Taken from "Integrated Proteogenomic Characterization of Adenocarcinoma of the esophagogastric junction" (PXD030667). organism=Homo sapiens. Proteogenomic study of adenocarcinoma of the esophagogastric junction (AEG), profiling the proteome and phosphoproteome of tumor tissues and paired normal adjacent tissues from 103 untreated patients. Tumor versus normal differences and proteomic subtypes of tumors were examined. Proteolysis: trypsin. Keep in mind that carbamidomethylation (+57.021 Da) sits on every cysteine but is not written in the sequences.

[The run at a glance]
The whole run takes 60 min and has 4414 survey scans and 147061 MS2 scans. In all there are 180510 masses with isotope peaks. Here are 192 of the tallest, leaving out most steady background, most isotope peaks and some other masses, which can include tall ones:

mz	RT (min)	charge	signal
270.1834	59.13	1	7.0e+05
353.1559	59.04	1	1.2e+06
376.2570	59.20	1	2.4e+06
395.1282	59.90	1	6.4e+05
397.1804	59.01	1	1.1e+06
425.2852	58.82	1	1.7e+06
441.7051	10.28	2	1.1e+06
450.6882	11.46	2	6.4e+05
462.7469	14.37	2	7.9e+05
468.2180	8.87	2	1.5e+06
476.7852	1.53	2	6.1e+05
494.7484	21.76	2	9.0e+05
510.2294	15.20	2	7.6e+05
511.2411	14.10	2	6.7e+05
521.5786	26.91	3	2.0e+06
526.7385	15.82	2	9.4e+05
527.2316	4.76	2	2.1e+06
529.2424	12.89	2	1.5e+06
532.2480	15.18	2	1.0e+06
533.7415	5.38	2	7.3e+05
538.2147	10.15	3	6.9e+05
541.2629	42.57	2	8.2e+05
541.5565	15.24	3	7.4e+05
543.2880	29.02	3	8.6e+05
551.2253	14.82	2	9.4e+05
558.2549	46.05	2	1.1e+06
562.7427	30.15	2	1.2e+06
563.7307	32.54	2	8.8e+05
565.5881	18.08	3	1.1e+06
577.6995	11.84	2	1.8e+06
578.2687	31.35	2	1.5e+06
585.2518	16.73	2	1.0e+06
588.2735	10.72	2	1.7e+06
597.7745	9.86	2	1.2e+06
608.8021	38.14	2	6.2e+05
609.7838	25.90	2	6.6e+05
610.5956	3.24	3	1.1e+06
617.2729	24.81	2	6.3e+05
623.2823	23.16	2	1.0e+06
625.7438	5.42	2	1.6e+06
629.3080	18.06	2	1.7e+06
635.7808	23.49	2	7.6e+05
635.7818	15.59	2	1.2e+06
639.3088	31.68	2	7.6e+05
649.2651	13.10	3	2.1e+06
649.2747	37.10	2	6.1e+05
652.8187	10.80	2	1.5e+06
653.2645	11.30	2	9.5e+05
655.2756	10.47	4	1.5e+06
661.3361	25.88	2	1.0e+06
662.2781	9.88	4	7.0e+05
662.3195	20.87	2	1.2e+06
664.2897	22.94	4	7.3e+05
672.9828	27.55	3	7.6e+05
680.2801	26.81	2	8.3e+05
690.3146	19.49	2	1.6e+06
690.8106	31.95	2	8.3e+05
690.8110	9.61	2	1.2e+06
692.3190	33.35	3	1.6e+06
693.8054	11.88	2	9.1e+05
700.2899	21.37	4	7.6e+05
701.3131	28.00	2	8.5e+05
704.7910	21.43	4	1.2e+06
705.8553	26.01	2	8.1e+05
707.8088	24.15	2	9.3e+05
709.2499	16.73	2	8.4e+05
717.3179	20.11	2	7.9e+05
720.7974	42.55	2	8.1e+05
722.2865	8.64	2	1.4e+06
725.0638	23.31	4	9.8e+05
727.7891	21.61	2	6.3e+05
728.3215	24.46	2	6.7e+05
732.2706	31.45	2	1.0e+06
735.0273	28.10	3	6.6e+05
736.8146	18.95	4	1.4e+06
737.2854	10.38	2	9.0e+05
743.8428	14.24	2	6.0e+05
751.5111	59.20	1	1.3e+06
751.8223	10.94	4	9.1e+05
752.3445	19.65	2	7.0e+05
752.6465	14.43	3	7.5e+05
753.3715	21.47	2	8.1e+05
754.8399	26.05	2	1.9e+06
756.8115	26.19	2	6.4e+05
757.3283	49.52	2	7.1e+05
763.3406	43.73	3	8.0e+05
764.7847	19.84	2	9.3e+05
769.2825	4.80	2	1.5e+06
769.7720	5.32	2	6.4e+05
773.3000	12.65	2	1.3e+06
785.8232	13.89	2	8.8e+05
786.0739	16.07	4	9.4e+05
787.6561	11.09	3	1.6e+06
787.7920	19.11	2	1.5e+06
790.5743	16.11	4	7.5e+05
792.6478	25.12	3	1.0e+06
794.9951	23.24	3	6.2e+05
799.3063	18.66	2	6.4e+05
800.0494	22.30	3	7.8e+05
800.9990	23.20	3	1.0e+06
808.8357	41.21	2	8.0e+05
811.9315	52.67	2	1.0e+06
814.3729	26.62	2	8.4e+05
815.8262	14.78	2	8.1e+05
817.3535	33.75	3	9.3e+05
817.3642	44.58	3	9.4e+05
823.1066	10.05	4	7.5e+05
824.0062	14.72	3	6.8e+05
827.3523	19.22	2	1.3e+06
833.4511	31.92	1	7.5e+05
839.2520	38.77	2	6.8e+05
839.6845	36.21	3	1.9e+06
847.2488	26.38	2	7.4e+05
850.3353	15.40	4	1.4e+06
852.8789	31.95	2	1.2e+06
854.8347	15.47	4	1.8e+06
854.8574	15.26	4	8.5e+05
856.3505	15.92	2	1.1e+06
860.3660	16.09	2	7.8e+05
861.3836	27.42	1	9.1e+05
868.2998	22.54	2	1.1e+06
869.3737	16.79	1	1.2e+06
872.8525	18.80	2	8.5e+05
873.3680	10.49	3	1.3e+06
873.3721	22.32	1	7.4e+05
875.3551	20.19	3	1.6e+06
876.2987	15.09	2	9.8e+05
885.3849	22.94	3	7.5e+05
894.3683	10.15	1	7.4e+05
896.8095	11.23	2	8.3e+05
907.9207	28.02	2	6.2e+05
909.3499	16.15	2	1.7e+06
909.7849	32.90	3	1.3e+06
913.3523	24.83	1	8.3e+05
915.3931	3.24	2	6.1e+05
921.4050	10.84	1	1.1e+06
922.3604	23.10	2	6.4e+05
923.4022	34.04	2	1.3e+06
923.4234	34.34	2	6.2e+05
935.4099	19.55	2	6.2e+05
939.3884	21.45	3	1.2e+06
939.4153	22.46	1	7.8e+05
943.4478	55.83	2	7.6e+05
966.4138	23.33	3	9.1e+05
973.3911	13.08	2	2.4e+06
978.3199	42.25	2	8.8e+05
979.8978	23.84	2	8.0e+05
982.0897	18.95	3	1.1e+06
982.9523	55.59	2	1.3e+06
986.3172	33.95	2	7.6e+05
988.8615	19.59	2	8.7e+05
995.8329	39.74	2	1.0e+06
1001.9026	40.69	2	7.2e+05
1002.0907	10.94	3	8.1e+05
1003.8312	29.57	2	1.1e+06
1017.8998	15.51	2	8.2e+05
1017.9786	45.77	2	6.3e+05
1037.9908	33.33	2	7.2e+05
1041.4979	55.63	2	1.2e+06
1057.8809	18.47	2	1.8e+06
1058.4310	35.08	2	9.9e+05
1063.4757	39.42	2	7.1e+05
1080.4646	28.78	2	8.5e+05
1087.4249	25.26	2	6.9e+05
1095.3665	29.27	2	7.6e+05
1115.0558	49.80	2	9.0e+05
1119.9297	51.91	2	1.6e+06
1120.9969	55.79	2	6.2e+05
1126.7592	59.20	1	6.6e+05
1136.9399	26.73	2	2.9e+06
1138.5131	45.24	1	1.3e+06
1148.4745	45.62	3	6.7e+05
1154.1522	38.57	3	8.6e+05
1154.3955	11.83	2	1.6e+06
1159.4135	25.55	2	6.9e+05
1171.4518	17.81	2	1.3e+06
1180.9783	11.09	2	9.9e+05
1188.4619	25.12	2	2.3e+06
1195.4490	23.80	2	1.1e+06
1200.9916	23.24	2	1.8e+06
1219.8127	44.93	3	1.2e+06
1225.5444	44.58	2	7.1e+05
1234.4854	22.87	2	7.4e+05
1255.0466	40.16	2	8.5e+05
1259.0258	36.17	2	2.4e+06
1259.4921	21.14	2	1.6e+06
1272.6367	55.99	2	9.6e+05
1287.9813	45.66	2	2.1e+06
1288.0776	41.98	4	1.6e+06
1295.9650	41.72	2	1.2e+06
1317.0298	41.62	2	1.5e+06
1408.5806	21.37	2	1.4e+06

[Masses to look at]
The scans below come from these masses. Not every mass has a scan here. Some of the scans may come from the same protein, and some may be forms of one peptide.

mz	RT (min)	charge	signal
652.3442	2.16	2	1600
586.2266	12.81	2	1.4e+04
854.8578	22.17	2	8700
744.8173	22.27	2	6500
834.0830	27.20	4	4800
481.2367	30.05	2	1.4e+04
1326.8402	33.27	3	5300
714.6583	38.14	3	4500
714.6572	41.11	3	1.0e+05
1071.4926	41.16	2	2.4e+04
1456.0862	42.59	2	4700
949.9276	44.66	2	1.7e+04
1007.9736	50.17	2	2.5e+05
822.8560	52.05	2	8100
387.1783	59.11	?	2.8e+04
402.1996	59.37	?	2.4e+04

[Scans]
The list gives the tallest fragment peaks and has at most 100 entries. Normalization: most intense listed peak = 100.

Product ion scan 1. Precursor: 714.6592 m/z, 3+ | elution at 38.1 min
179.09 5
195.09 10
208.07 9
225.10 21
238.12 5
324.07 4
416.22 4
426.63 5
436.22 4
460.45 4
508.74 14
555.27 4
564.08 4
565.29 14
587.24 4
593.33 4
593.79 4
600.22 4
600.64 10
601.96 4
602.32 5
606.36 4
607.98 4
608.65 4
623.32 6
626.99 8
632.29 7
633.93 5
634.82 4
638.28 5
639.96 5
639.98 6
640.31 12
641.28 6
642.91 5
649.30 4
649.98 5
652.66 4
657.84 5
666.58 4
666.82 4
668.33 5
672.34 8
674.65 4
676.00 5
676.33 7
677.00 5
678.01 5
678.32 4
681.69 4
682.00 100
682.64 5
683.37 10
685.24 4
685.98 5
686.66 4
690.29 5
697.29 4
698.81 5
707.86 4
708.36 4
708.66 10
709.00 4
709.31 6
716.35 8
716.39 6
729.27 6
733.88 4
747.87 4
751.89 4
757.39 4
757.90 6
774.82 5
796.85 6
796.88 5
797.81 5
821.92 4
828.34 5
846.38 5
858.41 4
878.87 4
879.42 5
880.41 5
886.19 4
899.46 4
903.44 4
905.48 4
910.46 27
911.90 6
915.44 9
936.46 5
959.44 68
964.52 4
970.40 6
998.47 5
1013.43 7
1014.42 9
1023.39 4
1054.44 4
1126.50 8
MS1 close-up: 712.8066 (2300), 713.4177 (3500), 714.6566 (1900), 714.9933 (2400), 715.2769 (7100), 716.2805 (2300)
Identified fragments:
y5 729.27
y6 +V 828.34
y8 +GQ 1013.43
y9 +L 1126.50
y10²⁺ +H 632.29
y13²⁺ +SIE 796.85
y14²⁺ +V 846.38
y16²⁺ +PE 959.44
y16³⁺ 639.96
b2 +SH 225.10
b8 879.42
b9²⁺ +H 508.74
b10²⁺ +L 565.29
b11²⁺ +G 593.79
y7-H3PO4 858.41
y8-H3PO4 915.44
y13-H3PO4²⁺ 747.87
y16-H3PO4²⁺ 910.46
b9-H2O 998.47
precursor-H3PO4³⁺ 682.00
precursor-H2O³⁺ 708.66
precursor-NH3³⁺ 709.00
int. HLGQ 436.22
Plausible peptides:
#1 SHPEVSIEHLGQVVQCS(+79.97)R (0.99)
Source protein: Mucin-5AC (MUC5AC, P98088)

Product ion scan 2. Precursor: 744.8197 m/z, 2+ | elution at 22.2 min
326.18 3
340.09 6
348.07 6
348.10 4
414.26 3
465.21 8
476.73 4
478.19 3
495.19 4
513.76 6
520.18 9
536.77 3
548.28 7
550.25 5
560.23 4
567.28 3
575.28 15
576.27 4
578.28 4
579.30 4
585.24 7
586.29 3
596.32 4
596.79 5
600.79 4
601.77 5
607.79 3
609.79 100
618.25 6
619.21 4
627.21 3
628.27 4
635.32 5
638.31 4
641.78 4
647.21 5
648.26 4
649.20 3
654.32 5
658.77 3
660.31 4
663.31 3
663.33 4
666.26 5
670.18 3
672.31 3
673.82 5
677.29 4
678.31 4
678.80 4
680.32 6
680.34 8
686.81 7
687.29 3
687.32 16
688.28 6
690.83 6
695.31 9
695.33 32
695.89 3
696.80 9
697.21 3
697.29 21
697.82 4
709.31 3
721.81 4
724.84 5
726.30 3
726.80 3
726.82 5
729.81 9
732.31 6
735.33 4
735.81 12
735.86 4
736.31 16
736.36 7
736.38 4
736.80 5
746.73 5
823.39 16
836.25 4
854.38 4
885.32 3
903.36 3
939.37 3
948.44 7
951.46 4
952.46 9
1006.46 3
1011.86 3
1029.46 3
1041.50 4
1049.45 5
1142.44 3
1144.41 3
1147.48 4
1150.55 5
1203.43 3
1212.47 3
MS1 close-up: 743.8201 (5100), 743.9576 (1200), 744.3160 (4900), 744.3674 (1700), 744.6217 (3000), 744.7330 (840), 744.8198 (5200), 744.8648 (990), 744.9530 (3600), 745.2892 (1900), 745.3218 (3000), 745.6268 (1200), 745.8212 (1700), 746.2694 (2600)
Identified fragments:
y4 548.28
y5 +S 635.32
y6 +T 736.36
y7 +S 823.39
y8 +Q 951.46
y10²⁺ +PT 575.28
y11²⁺ +S(+79.97) 658.77
y12²⁺ +T 709.31
b3 +ATS(+79.97) 340.09
b6 +PTQ 666.26
y11-H3PO4²⁺ 609.79
y12-H3PO4²⁺ 660.31
b5-H2O 520.18
precursor-H2O²⁺ 735.81
precursor-NH3²⁺ 736.31
Plausible peptides:
#1 ATS(+79.97)PTQSTSSWQK (0.98)
Source protein: Mucin-5AC (MUC5AC, P98088)

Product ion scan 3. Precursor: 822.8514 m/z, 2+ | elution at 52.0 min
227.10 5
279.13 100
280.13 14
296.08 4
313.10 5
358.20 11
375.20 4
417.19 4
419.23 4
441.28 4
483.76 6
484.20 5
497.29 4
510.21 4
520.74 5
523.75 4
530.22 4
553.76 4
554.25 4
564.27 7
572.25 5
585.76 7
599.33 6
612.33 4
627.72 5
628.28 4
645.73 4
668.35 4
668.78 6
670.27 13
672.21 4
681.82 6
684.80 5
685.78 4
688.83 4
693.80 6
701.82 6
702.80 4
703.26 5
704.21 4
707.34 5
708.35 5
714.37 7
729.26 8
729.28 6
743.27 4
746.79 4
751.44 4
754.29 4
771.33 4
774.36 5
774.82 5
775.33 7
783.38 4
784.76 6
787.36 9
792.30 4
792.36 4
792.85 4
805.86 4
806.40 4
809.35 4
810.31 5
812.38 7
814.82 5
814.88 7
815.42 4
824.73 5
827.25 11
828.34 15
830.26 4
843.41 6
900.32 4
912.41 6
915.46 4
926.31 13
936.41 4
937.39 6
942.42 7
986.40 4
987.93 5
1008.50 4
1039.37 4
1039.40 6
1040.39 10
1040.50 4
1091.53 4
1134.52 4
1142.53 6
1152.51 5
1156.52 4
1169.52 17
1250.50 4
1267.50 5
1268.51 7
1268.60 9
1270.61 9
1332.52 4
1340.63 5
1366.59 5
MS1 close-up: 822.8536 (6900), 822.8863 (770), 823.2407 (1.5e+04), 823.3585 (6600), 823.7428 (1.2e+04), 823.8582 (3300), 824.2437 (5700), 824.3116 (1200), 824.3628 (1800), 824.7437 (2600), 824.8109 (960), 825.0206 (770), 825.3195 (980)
Identified fragments:
y2 +PY 279.13
b4 441.28
b6 +GT 599.33
b7 +D 714.37
b8 +E 843.41
b11 +S(+79.97)QE 1267.50
b12 +V 1366.59
b10-H3PO4 1040.50
b11-H3PO4 1169.52
b11-NH3 1250.50
b12-H3PO4 1268.60
a8 815.42
b11 isotope 1268.51
Plausible peptides:
#1 VEVIGTDES(+79.97)QEVPY (0.99)
Source protein: Mucin-5AC (MUC5AC, P98088)

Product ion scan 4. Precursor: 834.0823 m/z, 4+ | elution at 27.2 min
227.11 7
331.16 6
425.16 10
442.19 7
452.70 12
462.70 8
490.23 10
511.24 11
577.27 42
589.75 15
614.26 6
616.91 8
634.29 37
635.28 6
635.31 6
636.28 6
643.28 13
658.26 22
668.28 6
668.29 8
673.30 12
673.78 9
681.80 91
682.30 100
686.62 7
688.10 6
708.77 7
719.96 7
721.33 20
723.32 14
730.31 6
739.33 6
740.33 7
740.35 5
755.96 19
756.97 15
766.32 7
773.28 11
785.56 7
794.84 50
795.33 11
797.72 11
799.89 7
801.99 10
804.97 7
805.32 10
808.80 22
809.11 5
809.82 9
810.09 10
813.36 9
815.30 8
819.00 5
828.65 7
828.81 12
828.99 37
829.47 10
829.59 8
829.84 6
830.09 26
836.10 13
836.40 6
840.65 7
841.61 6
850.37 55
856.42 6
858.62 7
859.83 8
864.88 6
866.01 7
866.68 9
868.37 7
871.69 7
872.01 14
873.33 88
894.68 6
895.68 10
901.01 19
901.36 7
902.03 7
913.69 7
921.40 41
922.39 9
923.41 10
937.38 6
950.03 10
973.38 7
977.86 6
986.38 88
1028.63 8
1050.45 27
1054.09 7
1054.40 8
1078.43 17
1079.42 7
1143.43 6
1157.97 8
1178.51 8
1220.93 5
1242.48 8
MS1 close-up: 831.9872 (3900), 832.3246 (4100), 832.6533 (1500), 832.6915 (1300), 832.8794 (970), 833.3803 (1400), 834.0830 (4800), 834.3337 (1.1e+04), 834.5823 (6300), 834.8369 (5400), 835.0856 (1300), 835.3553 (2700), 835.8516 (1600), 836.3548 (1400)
Identified fragments:
y3 +WER 490.23
y4 +S 577.27
y5 +G 634.29
y6 +S 721.33
y7 +E 850.37
y8 +A 921.40
y9 +E 1050.45
y10 +Q 1178.51
y10²⁺ 589.75
y12²⁺ +PS 681.80
y14²⁺ +PE 794.84
b12²⁺ 708.77
b13²⁺ +E 773.28
b14²⁺ +A 808.80
b15²⁺ +E 873.33
b17²⁺ +PE 986.38
b19²⁺ +PS 1078.43
b21³⁺ +QE 804.97
b22²⁺ +A 1242.48
b22³⁺ 828.65
b23³⁺ +E 871.69
y8-NH3²⁺ 452.70
y12-NH3²⁺ 673.30
b17-H3PO4²⁺ 937.38
b17-NH3²⁺ 977.86
b21-H3PO4²⁺ 1157.97
precursor-H2O⁴⁺ 829.59
precursor-NH3⁴⁺ 829.84
y12²⁺ isotope 682.30
Plausible peptides:
#1 RCPAPGDT(+79.97)QHSEEAEPEPSQEAESGSWER (0.50)
#2 RCPAPGDTQHS(+79.97)EEAEPEPSQEAESGSWER (0.40)
Source protein: Mucin-5AC (MUC5AC, P98088)

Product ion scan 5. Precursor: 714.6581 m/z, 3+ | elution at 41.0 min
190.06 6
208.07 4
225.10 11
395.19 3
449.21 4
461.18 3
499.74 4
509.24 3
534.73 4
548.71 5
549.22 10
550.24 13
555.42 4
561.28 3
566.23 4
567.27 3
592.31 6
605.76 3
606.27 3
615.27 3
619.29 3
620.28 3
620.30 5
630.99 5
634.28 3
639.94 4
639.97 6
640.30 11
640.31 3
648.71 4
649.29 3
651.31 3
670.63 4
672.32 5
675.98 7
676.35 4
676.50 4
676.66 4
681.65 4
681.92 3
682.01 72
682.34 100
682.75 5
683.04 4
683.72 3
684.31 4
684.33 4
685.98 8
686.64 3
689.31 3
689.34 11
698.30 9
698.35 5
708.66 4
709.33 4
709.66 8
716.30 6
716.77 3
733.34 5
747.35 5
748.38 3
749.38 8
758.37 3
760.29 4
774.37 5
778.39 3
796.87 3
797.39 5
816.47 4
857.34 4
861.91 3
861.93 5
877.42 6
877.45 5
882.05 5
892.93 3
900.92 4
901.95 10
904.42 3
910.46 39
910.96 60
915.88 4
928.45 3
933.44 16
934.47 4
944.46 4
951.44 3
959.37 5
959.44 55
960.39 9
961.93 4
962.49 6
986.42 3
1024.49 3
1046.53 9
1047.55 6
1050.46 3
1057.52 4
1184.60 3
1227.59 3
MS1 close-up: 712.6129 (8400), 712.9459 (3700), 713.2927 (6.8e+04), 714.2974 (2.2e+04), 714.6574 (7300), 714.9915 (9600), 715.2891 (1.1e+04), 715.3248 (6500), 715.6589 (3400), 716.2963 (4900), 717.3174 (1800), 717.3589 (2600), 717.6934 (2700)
The same precursor as scan 1, but 3 min later. A modification may sit on another residue here, which would move the fragments between the two sites. The peaks in common include scan 1's b2, y16²⁺ and y16³⁺.
Identified fragments:
y4 550.24
y6 +VV 748.38
y8 +GQ 933.44
y9 +L 1046.53
y10²⁺ +H 592.31
y16²⁺ 959.44
y16³⁺ 639.97
b2 +SH 225.10
b13²⁺ 747.35
b14²⁺ +V 796.87
y15-H3PO4²⁺ 861.93
y16-H3PO4²⁺ 910.46
b6-H3PO4 619.29
b9-H3PO4²⁺ 499.74
b12-NH3²⁺ 689.31
b13-H3PO4²⁺ 698.35
precursor-H3PO4³⁺ 682.01
precursor-H2O³⁺ 708.66
y16³⁺ isotope 640.30
precursor-H3PO4³⁺ isotope 682.34
y16-H3PO4²⁺ isotope 910.96
Plausible peptides:
#1 SHPEVS(+79.97)IEHLGQVVQCSR (0.99)
Source protein: Mucin-5AC (MUC5AC, P98088)

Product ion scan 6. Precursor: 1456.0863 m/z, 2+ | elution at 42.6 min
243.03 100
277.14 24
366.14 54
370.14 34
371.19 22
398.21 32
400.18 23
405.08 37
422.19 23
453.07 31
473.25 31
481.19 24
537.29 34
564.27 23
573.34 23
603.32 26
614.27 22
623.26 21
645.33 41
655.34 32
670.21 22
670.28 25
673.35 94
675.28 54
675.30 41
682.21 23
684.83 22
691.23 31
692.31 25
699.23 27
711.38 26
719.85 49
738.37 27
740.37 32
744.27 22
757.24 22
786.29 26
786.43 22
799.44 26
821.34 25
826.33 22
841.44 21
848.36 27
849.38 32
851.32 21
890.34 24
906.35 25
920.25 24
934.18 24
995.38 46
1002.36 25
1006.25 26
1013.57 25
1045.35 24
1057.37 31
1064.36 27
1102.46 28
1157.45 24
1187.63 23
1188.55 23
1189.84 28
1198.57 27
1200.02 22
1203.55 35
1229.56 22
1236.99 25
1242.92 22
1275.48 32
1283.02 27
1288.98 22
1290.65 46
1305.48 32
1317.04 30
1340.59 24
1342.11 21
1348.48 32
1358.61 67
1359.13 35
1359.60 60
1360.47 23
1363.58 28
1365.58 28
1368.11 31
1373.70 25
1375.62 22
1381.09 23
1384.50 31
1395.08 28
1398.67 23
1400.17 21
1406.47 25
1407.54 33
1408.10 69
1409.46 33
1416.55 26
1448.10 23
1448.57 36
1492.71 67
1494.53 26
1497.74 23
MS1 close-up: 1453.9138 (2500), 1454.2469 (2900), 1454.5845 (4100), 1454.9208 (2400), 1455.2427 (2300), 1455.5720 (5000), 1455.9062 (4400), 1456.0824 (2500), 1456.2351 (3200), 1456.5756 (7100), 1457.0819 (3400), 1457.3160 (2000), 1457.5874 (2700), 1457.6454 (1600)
Identified fragments:
y6 673.35
b6 670.21
b7 +S 757.24
b10 +GKD 1057.37
b16²⁺ 851.32
y6-H2O 655.34
y26-H2O²⁺ 1363.58
b13-NH3 1384.50
b25-H2O²⁺ 1317.04
Plausible peptides:
#1 S(+79.97)SQGTESGKDSEQENGLGSLS(+79.97)PSDLNK (0.30)
#2 S(+79.97)SQGTESGKDS(+79.97)EQENGLGSLSPSDLNK (0.20)
Source protein: Telomerase-binding protein EST1A (SMG6, Q86US8), if the peptide is right

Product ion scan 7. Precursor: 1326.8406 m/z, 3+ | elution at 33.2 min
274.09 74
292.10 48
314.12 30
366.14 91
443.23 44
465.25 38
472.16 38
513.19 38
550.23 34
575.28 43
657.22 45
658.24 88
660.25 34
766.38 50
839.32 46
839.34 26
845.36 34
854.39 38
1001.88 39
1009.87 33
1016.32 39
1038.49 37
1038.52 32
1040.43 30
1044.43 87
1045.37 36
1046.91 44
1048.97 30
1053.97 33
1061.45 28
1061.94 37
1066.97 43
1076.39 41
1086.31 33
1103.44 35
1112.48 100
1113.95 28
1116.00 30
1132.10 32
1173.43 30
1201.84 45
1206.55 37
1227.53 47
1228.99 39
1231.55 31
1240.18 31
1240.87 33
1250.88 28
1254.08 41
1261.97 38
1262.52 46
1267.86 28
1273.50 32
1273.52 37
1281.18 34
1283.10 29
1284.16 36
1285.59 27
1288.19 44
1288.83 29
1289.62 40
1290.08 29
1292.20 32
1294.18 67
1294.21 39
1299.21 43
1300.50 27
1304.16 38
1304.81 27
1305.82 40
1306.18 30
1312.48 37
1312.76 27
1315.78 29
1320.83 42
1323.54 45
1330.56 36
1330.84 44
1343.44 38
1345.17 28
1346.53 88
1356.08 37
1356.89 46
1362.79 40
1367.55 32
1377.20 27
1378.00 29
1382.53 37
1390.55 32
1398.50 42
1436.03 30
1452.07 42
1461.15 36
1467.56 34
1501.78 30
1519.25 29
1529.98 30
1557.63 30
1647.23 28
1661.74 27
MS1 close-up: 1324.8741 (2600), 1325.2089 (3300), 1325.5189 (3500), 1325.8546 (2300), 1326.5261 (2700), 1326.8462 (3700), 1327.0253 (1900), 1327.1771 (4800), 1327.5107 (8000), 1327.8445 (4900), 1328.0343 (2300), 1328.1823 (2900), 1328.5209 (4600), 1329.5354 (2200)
Identified fragments: no ion series assigned
Plausible peptides: unidentified

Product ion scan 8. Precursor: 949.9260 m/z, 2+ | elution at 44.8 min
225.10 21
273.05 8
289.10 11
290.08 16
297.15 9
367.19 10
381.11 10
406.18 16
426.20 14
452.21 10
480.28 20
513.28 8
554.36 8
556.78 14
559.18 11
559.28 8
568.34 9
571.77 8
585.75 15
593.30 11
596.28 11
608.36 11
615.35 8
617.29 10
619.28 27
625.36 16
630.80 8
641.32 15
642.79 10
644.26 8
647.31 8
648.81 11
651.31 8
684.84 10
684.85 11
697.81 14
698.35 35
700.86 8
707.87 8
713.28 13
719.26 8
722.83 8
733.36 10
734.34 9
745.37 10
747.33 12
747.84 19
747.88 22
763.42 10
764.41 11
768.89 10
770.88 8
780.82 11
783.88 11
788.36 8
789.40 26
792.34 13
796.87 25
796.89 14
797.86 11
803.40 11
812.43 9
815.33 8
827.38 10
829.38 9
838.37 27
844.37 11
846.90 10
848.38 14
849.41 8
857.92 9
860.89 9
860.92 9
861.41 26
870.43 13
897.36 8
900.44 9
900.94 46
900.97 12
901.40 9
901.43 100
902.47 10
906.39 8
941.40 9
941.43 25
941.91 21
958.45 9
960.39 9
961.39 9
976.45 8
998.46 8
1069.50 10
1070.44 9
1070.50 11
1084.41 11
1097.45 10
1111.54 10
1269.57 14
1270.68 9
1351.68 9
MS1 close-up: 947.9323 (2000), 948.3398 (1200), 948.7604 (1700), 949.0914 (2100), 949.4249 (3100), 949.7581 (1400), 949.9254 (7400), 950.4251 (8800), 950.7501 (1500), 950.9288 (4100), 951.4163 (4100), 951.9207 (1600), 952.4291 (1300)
Compared with scan 5, this peptide measures about 243.12 Da lighter. The peaks in common include scan 5's b2, b13²⁺ and b14²⁺. Shifted by that mass: that scan's y9 to 803.40 (y7 here).
Identified fragments:
y3 +VQC 406.18
y7 803.40
y9 +EH 1069.50
y15²⁺ 906.39
b2 +SH 225.10
b12²⁺ 697.81
b13²⁺ +V 747.33
b14²⁺ +V 796.87
b15²⁺ +Q 860.92
y2-H2O 289.10
y2-NH3 290.08
b6-H3PO4 619.28
b8-H3PO4 861.41
b9-H3PO4 998.46
b10-H3PO4 1111.54
b12-H3PO4²⁺ 648.81
b13-H3PO4²⁺ 698.35
b14-H3PO4²⁺ 747.88
b14-NH3²⁺ 788.36
precursor-H3PO4²⁺ 900.94
precursor-NH3²⁺ 941.43
b13²⁺ isotope 747.84
y9 isotope 1070.50
Plausible peptides:
#1 SHPEVS(+79.97)IEHLGQVVQC (0.90)
#2 S(+79.97)HPEVSIEHLGQVVQC (0.05)
Source protein: Mucin-5AC (MUC5AC, P98088)

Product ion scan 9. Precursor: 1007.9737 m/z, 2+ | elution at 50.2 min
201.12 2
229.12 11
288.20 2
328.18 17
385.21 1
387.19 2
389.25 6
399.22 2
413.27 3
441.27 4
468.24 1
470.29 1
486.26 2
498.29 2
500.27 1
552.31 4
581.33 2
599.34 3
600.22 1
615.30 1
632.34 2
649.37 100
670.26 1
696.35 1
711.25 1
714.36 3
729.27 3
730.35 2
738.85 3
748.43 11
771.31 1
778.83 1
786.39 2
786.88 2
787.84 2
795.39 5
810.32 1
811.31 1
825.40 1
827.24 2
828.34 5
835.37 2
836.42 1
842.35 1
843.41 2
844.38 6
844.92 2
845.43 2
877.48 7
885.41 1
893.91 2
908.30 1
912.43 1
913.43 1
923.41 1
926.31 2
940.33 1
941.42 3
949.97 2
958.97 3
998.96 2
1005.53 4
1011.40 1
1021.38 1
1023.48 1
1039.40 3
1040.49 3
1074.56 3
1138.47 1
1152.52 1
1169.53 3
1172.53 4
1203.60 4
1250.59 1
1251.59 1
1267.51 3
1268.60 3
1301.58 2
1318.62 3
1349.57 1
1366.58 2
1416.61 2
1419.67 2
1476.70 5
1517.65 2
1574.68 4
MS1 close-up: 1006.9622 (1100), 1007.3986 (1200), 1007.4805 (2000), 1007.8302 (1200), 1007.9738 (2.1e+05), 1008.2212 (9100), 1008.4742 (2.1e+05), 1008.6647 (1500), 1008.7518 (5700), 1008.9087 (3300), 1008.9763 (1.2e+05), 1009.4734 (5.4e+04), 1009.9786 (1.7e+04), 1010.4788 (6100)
Against scan 3, this peptide measures about 370.24 Da heavier. Recurring here: that scan's b4, b6, b7, b8, b11 and b12. Shifted by that mass: that scan's y2 to 649.37 (y5 here).
Identified fragments:
y2 +IR 288.20
y3 +T 389.25
y4 +Y 552.31
y5 +P 649.37
y6 +V 748.43
y7 +E 877.48
y8 +Q 1005.53
y9 +S(+79.97) 1172.53
y10 +E 1301.58
y11 +D 1416.61
y12 +T 1517.65
y13 +G 1574.68
y13²⁺ 787.84
y14²⁺ +I 844.38
y15²⁺ +V 893.91
b2 +VE 229.12
b3 +V 328.18
b4 +I 441.27
b5 +G 498.29
b6 +T 599.34
b7 +D 714.36
b8 +E 843.41
b10 +S(+79.97)Q 1138.47
b11 +E 1267.51
b12 +V 1366.58
y5-NH3 632.34
y9-H3PO4 1074.56
y10-H3PO4 1203.60
y11-H3PO4 1318.62
y12-H3PO4 1419.67
y13-H3PO4 1476.70
y13-H3PO4²⁺ 738.85
y13-H2O²⁺ 778.83
y14-H3PO4²⁺ 795.39
y14-H2O²⁺ 835.37
y15-H3PO4²⁺ 844.92
y15-NH3²⁺ 885.41
b6-H2O 581.33
b7-H2O 696.35
b8-H2O 825.40
b9-H3PO4 912.43
b10-H3PO4 1040.49
b11-H3PO4 1169.53
b12-H3PO4 1268.60
a2 201.12
a4 413.27
a5 470.29
precursor-H3PO4²⁺ 958.97
precursor-H2O²⁺ 998.96
int. IGTD 387.19
int. EVIG 399.22
y15-H3PO4²⁺ isotope 845.43
b9-H3PO4 isotope 913.43
Plausible peptides:
#1 VEVIGTDES(+79.97)QEVPYTIR (0.99)
Source protein: Mucin-5AC (MUC5AC, P98088)

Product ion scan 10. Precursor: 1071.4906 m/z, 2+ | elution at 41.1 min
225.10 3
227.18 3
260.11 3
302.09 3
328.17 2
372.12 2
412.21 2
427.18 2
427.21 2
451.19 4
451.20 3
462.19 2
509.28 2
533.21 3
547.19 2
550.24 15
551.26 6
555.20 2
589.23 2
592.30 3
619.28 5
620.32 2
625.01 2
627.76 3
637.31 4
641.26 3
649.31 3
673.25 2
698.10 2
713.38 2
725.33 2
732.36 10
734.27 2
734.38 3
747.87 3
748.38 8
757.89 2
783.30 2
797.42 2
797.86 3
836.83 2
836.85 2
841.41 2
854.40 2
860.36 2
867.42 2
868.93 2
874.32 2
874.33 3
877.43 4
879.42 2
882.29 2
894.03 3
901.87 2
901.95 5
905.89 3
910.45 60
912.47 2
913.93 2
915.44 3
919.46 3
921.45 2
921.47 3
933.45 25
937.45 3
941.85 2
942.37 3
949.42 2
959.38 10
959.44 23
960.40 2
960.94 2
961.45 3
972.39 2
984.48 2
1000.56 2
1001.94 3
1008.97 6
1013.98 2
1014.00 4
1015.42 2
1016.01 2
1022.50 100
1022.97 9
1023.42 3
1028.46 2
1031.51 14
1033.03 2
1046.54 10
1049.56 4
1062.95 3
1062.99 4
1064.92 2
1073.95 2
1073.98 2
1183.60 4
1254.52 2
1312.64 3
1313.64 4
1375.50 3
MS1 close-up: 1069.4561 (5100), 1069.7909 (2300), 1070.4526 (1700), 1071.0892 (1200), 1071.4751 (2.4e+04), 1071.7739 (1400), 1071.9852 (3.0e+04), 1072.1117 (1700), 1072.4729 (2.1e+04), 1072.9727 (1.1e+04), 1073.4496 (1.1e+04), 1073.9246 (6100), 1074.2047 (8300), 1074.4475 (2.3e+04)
The same neutral mass as scan 5, in a different charge state and at about the same time. Recurring here: that scan's b2, y4, y6, y8, y9 and y16²⁺.
Identified fragments:
y4 550.24
y5 +V 649.31
y6 +V 748.38
y8 +GQ 933.45
y9 +L 1046.54
y10 +H 1183.60
y10²⁺ 592.30
y11 +E 1312.64
y12²⁺ +I 713.38
y16²⁺ 959.44
b2 +SH 225.10
b4 +PE 451.19
b8 959.38
y4-NH3 533.21
y8-H2O 915.44
y13-H3PO4²⁺ 747.87
y14-H3PO4²⁺ 797.42
y16-H3PO4²⁺ 910.45
b6-H3PO4 619.28
b7-H3PO4 732.36
precursor-H3PO4²⁺ 1022.50
precursor-NH3²⁺ 1062.99
int. S(+79.97)IEH 547.19
y11 isotope 1313.64
Plausible peptides:
#1 SHPEVS(+79.97)IEHLGQVVQCSR (0.99)
Source protein: Mucin-5AC (MUC5AC, P98088)

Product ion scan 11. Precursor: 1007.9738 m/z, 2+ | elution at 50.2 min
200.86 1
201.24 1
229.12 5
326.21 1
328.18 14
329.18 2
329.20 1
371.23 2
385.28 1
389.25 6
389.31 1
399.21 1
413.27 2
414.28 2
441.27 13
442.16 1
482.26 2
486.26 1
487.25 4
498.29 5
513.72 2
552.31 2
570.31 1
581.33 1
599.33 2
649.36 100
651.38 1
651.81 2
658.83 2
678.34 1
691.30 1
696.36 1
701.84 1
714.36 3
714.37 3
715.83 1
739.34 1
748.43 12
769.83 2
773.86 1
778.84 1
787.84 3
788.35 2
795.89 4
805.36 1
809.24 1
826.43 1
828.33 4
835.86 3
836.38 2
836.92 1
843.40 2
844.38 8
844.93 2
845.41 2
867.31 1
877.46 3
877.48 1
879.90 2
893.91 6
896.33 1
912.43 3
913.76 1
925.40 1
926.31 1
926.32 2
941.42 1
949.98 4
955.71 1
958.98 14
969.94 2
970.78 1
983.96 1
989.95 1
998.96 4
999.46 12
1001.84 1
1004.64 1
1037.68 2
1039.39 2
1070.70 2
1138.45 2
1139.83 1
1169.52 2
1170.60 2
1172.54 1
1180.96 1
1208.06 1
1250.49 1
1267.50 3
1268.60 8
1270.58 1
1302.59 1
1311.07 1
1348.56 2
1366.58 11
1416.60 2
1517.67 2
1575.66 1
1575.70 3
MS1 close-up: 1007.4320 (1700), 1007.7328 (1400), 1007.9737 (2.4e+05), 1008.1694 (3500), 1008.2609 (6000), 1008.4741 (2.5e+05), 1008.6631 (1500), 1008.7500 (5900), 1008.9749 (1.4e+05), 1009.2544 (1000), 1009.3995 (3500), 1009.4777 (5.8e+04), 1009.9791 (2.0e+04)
Same precursor as scan 9 and at about the same time. Shared peaks include that scan's y6, y7, y9, y11, y12, y13²⁺, y14²⁺ and y15²⁺.
Identified fragments:
y3 +TIR 389.25
y4 +Y 552.31
y5 +P 649.36
y6 +V 748.43
y7 +E 877.48
y9 +S(+79.97)Q 1172.54
y11 +DE 1416.60
y12 +T 1517.67
y13²⁺ +G 787.84
y14²⁺ +I 844.38
y15²⁺ +V 893.91
b2 +VE 229.12
b3 +V 328.18
b4 +I 441.27
b5 +G 498.29
b6 +T 599.33
b7 +D 714.37
b8 +E 843.40
b10 +S(+79.97)Q 1138.45
b11 +E 1267.50
b12 +V 1366.58
y13-H2O²⁺ 778.84
y14-NH3²⁺ 835.86
y15-H3PO4²⁺ 844.93
b6-H2O 581.33
b7-H2O 696.36
b9-H3PO4 912.43
b11-H3PO4 1169.52
b11-NH3 1250.49
b12-H3PO4 1268.60
b12-H2O 1348.56
a4 413.27
precursor-H3PO4²⁺ 958.98
precursor-H2O²⁺ 998.96
precursor-NH3²⁺ 999.46
int. VIGT 371.23
Plausible peptides:
#1 VEVIGTDES(+79.97)QEVPYTIR (0.99)
Source protein: Mucin-5AC (MUC5AC, P98088)

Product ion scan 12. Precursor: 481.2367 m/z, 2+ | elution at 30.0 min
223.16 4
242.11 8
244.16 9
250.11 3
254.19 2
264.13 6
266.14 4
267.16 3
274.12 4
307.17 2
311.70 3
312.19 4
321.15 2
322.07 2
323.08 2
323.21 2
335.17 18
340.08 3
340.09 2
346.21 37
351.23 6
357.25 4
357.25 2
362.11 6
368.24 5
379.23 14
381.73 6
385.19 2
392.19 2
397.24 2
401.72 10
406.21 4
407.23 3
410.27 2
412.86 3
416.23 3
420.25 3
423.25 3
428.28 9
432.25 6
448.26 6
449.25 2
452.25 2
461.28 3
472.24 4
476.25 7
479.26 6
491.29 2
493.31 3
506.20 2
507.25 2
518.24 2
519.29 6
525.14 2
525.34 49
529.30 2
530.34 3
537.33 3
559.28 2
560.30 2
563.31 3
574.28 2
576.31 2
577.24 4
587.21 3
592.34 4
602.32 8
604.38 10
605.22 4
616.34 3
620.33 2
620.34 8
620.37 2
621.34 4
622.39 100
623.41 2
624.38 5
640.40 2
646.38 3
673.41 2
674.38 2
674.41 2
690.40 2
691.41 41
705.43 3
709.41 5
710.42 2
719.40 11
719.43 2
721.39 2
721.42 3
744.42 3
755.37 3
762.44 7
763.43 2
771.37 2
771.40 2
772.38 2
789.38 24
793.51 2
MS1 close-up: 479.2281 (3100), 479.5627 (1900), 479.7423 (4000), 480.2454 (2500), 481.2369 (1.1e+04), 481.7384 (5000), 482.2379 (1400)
Identified fragments:
y2 +PK 244.16
y3 +L 357.25
y4 +A 428.28
y5 +P 525.34
y6 +P 622.39
y6²⁺ 311.70
y7 +S(+79.97) 789.38
b3 +TAS(+79.97) 340.09
b6 +PPA 605.22
y7-H3PO4 691.41
y7-H2O 771.37
y7-H3PO4²⁺ 346.21
y8-H3PO4 762.44
y8-H3PO4²⁺ 381.73
b3-H3PO4 242.11
b3-H2O 322.07
b6-H3PO4 507.25
b6-H2O 587.21
b7-H3PO4 620.34
a6 577.24
precursor-H3PO4²⁺ 432.25
precursor-H2O²⁺ 472.24
int. PPAL 379.23
Plausible peptides:
#1 TAS(+79.97)PPALPK (0.99)
Source protein: PR domain zinc finger protein 2 (PRDM2, Q13029)

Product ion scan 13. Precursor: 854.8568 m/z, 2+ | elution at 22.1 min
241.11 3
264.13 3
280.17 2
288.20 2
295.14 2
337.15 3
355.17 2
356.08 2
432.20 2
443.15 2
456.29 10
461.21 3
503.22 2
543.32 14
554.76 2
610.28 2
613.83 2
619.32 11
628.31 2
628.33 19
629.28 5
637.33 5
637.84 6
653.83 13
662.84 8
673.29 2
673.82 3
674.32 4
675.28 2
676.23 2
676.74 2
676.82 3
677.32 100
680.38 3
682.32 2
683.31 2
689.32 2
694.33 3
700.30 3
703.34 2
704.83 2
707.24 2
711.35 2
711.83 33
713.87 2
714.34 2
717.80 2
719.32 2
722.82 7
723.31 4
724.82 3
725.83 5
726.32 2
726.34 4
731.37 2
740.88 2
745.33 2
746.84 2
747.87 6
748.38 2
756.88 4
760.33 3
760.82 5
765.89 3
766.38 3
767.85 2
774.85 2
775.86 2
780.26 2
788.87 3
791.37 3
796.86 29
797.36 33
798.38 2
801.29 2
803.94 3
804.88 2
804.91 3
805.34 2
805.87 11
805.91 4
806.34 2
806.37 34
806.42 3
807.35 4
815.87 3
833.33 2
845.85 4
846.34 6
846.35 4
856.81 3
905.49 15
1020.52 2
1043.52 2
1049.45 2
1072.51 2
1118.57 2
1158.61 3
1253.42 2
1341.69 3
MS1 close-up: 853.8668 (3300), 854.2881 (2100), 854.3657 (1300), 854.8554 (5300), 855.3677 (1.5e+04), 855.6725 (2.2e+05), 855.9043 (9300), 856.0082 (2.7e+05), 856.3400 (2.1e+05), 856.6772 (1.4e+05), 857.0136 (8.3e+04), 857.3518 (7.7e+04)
Identified fragments:
y2 +LR 288.20
y4 +PA 456.29
y5 +S 543.32
y6 +H 680.38
y8 +PQ 905.49
y12²⁺ 677.32
y13²⁺ +S(+79.97) 760.82
b3 +TSS(+79.97) 356.08
b11 1253.42
y11-H3PO4 1158.61
y12-H3PO4²⁺ 628.33
y13-H3PO4²⁺ 711.83
b4-H3PO4 355.17
precursor-H3PO4²⁺ 805.87
precursor-H2O²⁺ 845.85
precursor-NH3²⁺ 846.34
precursor-H2O²⁺ isotope 846.35
Plausible peptides:
#1 TSS(+79.97)PPSS(+79.97)PQHSPALR (0.85)
#2 TSS(+79.97)PPS(+79.97)SPQHSPALR (0.15)
Source protein: PR domain zinc finger protein 2 (PRDM2, Q13029)

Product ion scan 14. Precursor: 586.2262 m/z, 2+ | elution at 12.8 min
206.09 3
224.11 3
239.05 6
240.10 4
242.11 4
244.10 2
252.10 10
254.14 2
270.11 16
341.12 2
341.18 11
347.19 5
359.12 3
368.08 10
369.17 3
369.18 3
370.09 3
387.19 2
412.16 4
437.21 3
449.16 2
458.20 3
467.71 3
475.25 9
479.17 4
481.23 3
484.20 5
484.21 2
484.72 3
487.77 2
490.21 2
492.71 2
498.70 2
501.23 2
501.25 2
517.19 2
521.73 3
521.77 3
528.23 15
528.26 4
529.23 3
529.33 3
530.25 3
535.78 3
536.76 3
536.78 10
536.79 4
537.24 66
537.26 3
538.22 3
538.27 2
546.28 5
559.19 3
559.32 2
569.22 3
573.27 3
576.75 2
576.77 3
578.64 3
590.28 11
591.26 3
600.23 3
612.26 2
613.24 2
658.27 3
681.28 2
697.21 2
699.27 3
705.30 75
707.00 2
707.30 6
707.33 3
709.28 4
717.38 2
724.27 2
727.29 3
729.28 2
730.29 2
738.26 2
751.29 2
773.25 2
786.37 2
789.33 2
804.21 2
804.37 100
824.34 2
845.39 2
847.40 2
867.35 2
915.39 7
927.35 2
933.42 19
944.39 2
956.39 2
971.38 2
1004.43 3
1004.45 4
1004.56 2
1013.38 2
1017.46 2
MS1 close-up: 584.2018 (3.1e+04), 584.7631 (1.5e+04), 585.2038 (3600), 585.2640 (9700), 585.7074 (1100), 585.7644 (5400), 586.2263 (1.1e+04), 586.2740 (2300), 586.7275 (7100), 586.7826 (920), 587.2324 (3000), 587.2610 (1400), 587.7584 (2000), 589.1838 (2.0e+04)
Identified fragments:
y3 +AEK 347.19
y5 +GA 475.25
y6 +D 590.28
y7 +D 705.30
y8 +V 804.37
y9 +E 933.42
y10 +A 1004.45
b2 +S(+79.97)A 239.05
b3 +E 368.08
b6 +VDD 697.21
y8-H2O 786.37
y9-H2O 915.39
y9-H2O²⁺ 458.20
b3-H3PO4 270.11
b4-H3PO4 369.18
b5-H3PO4 484.20
b8-H3PO4 727.29
b10-H3PO4 927.35
precursor-H3PO4²⁺ 537.24
int. DDGA 359.12
Plausible peptides:
#1 S(+79.97)AEVDDGAAEK (0.99)
Source protein: HEAT repeat-containing protein 5A (HEATR5A, Q86XA9)

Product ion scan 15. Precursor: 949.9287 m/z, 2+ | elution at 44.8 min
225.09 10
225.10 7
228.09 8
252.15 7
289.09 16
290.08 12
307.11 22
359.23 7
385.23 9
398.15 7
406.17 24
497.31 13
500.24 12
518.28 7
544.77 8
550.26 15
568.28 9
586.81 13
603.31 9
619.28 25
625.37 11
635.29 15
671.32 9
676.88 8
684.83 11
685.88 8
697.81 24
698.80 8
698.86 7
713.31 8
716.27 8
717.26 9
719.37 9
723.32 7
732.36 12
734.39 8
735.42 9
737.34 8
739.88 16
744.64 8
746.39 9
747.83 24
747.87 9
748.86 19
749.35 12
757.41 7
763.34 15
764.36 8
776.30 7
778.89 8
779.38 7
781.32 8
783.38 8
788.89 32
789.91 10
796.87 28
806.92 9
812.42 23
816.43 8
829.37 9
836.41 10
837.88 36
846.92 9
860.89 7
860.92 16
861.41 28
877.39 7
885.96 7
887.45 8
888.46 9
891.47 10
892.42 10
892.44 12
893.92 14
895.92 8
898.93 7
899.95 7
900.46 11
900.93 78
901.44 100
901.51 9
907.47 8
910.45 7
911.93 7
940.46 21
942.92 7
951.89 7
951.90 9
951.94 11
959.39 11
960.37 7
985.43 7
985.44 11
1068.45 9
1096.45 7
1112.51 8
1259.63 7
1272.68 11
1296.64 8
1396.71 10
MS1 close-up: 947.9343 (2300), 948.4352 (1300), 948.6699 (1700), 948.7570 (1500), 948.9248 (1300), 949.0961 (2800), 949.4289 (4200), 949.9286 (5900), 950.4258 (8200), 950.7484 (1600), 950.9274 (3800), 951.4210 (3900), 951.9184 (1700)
The same precursor as scan 8 and at about the same time. The peaks in common include that scan's b2, b12²⁺, b14²⁺, b15²⁺ and y3.
Identified fragments:
y2 +QC 307.11
y3 +V 406.17
y8 940.46
y14²⁺ 837.88
b2 +SH 225.10
b5 +PEV 550.26
b6 +S(+79.97) 717.26
b8 +IE 959.39
b9 +H 1096.45
b12²⁺ +LGQ 697.81
b14²⁺ +VV 796.87
b15²⁺ +Q 860.92
y2-H2O 289.09
y2-NH3 290.08
y14-H3PO4²⁺ 788.89
y14-NH3²⁺ 829.37
b6-H3PO4 619.28
b7-H3PO4 732.36
b8-H3PO4 861.41
b12-H3PO4 1296.64
a9 1068.45
precursor-H3PO4²⁺ 900.93
precursor-H3PO4²⁺ isotope 901.44
Plausible peptides:
#1 SHPEVS(+79.97)IEHLGQVVQC (0.99)
Source protein: Mucin-5AC (MUC5AC, P98088)

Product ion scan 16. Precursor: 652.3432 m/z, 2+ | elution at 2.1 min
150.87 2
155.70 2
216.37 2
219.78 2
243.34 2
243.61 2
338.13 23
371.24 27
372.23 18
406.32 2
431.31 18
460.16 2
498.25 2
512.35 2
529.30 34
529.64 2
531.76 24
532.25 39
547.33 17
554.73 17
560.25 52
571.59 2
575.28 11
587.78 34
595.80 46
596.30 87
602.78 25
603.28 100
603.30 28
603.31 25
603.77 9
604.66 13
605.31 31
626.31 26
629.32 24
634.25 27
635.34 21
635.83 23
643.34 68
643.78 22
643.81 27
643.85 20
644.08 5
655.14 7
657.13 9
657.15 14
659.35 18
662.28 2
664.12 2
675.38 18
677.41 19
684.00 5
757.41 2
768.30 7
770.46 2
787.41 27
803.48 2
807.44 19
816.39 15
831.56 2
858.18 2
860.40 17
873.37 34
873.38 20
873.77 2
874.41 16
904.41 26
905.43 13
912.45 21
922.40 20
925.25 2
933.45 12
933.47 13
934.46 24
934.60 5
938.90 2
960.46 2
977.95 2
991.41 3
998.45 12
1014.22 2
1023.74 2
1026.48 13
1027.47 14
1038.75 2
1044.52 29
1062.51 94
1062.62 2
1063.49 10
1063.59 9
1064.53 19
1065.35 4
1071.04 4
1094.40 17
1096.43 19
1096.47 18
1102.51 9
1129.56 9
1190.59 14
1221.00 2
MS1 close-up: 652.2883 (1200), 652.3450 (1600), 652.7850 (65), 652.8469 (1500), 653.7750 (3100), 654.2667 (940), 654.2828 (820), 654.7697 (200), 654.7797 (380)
Identified fragments: no ion series assigned
Plausible peptides: unidentified

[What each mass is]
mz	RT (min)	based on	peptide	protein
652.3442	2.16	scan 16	no label	-
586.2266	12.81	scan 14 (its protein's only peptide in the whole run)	S(+79.97)AEVDDGAAEK	HEATR5A (rests on one peptide)
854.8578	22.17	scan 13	TSS(+79.97)PPSS(+79.97)PQHSPALR (site uncertain)	PRDM2
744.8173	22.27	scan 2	ATS(+79.97)PTQSTSSWQK	MUC5AC
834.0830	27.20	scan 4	RCPAPGDT(+79.97)QHSEEAEPEPSQEAESGSWER (site uncertain)	MUC5AC
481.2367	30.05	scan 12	TAS(+79.97)PPALPK	PRDM2
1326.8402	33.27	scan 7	no label	-
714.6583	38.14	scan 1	SHPEVSIEHLGQVVQCS(+79.97)R	MUC5AC
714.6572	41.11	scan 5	SHPEVS(+79.97)IEHLGQVVQCSR	MUC5AC
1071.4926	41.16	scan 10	SHPEVS(+79.97)IEHLGQVVQCSR	MUC5AC
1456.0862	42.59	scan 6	S(+79.97)SQGTESGKDSEQENGLGSLS(+79.97)PSDLNK (only a guess)	SMG6, if the peptide is right
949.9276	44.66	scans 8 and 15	SHPEVS(+79.97)IEHLGQVVQC	MUC5AC
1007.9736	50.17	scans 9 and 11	VEVIGTDES(+79.97)QEVPYTIR	MUC5AC
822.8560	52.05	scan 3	VEVIGTDES(+79.97)QEVPY	MUC5AC
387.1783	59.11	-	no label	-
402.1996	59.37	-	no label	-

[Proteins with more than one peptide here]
- Scans 1, 2, 3, 4, 5, 8, 9, 10, 11 and 15: 6 peptides of Mucin-5AC (MUC5AC, P98088). These scans cover residues 980-996, 1796-1813, 2237-2249 and 5618-5646 of its 5654 residues.
- Scans 12 and 13: 2 peptides of PR domain zinc finger protein 2 (PRDM2, Q13029). These scans cover residues 641-649 and 737-751 of its 1718 residues.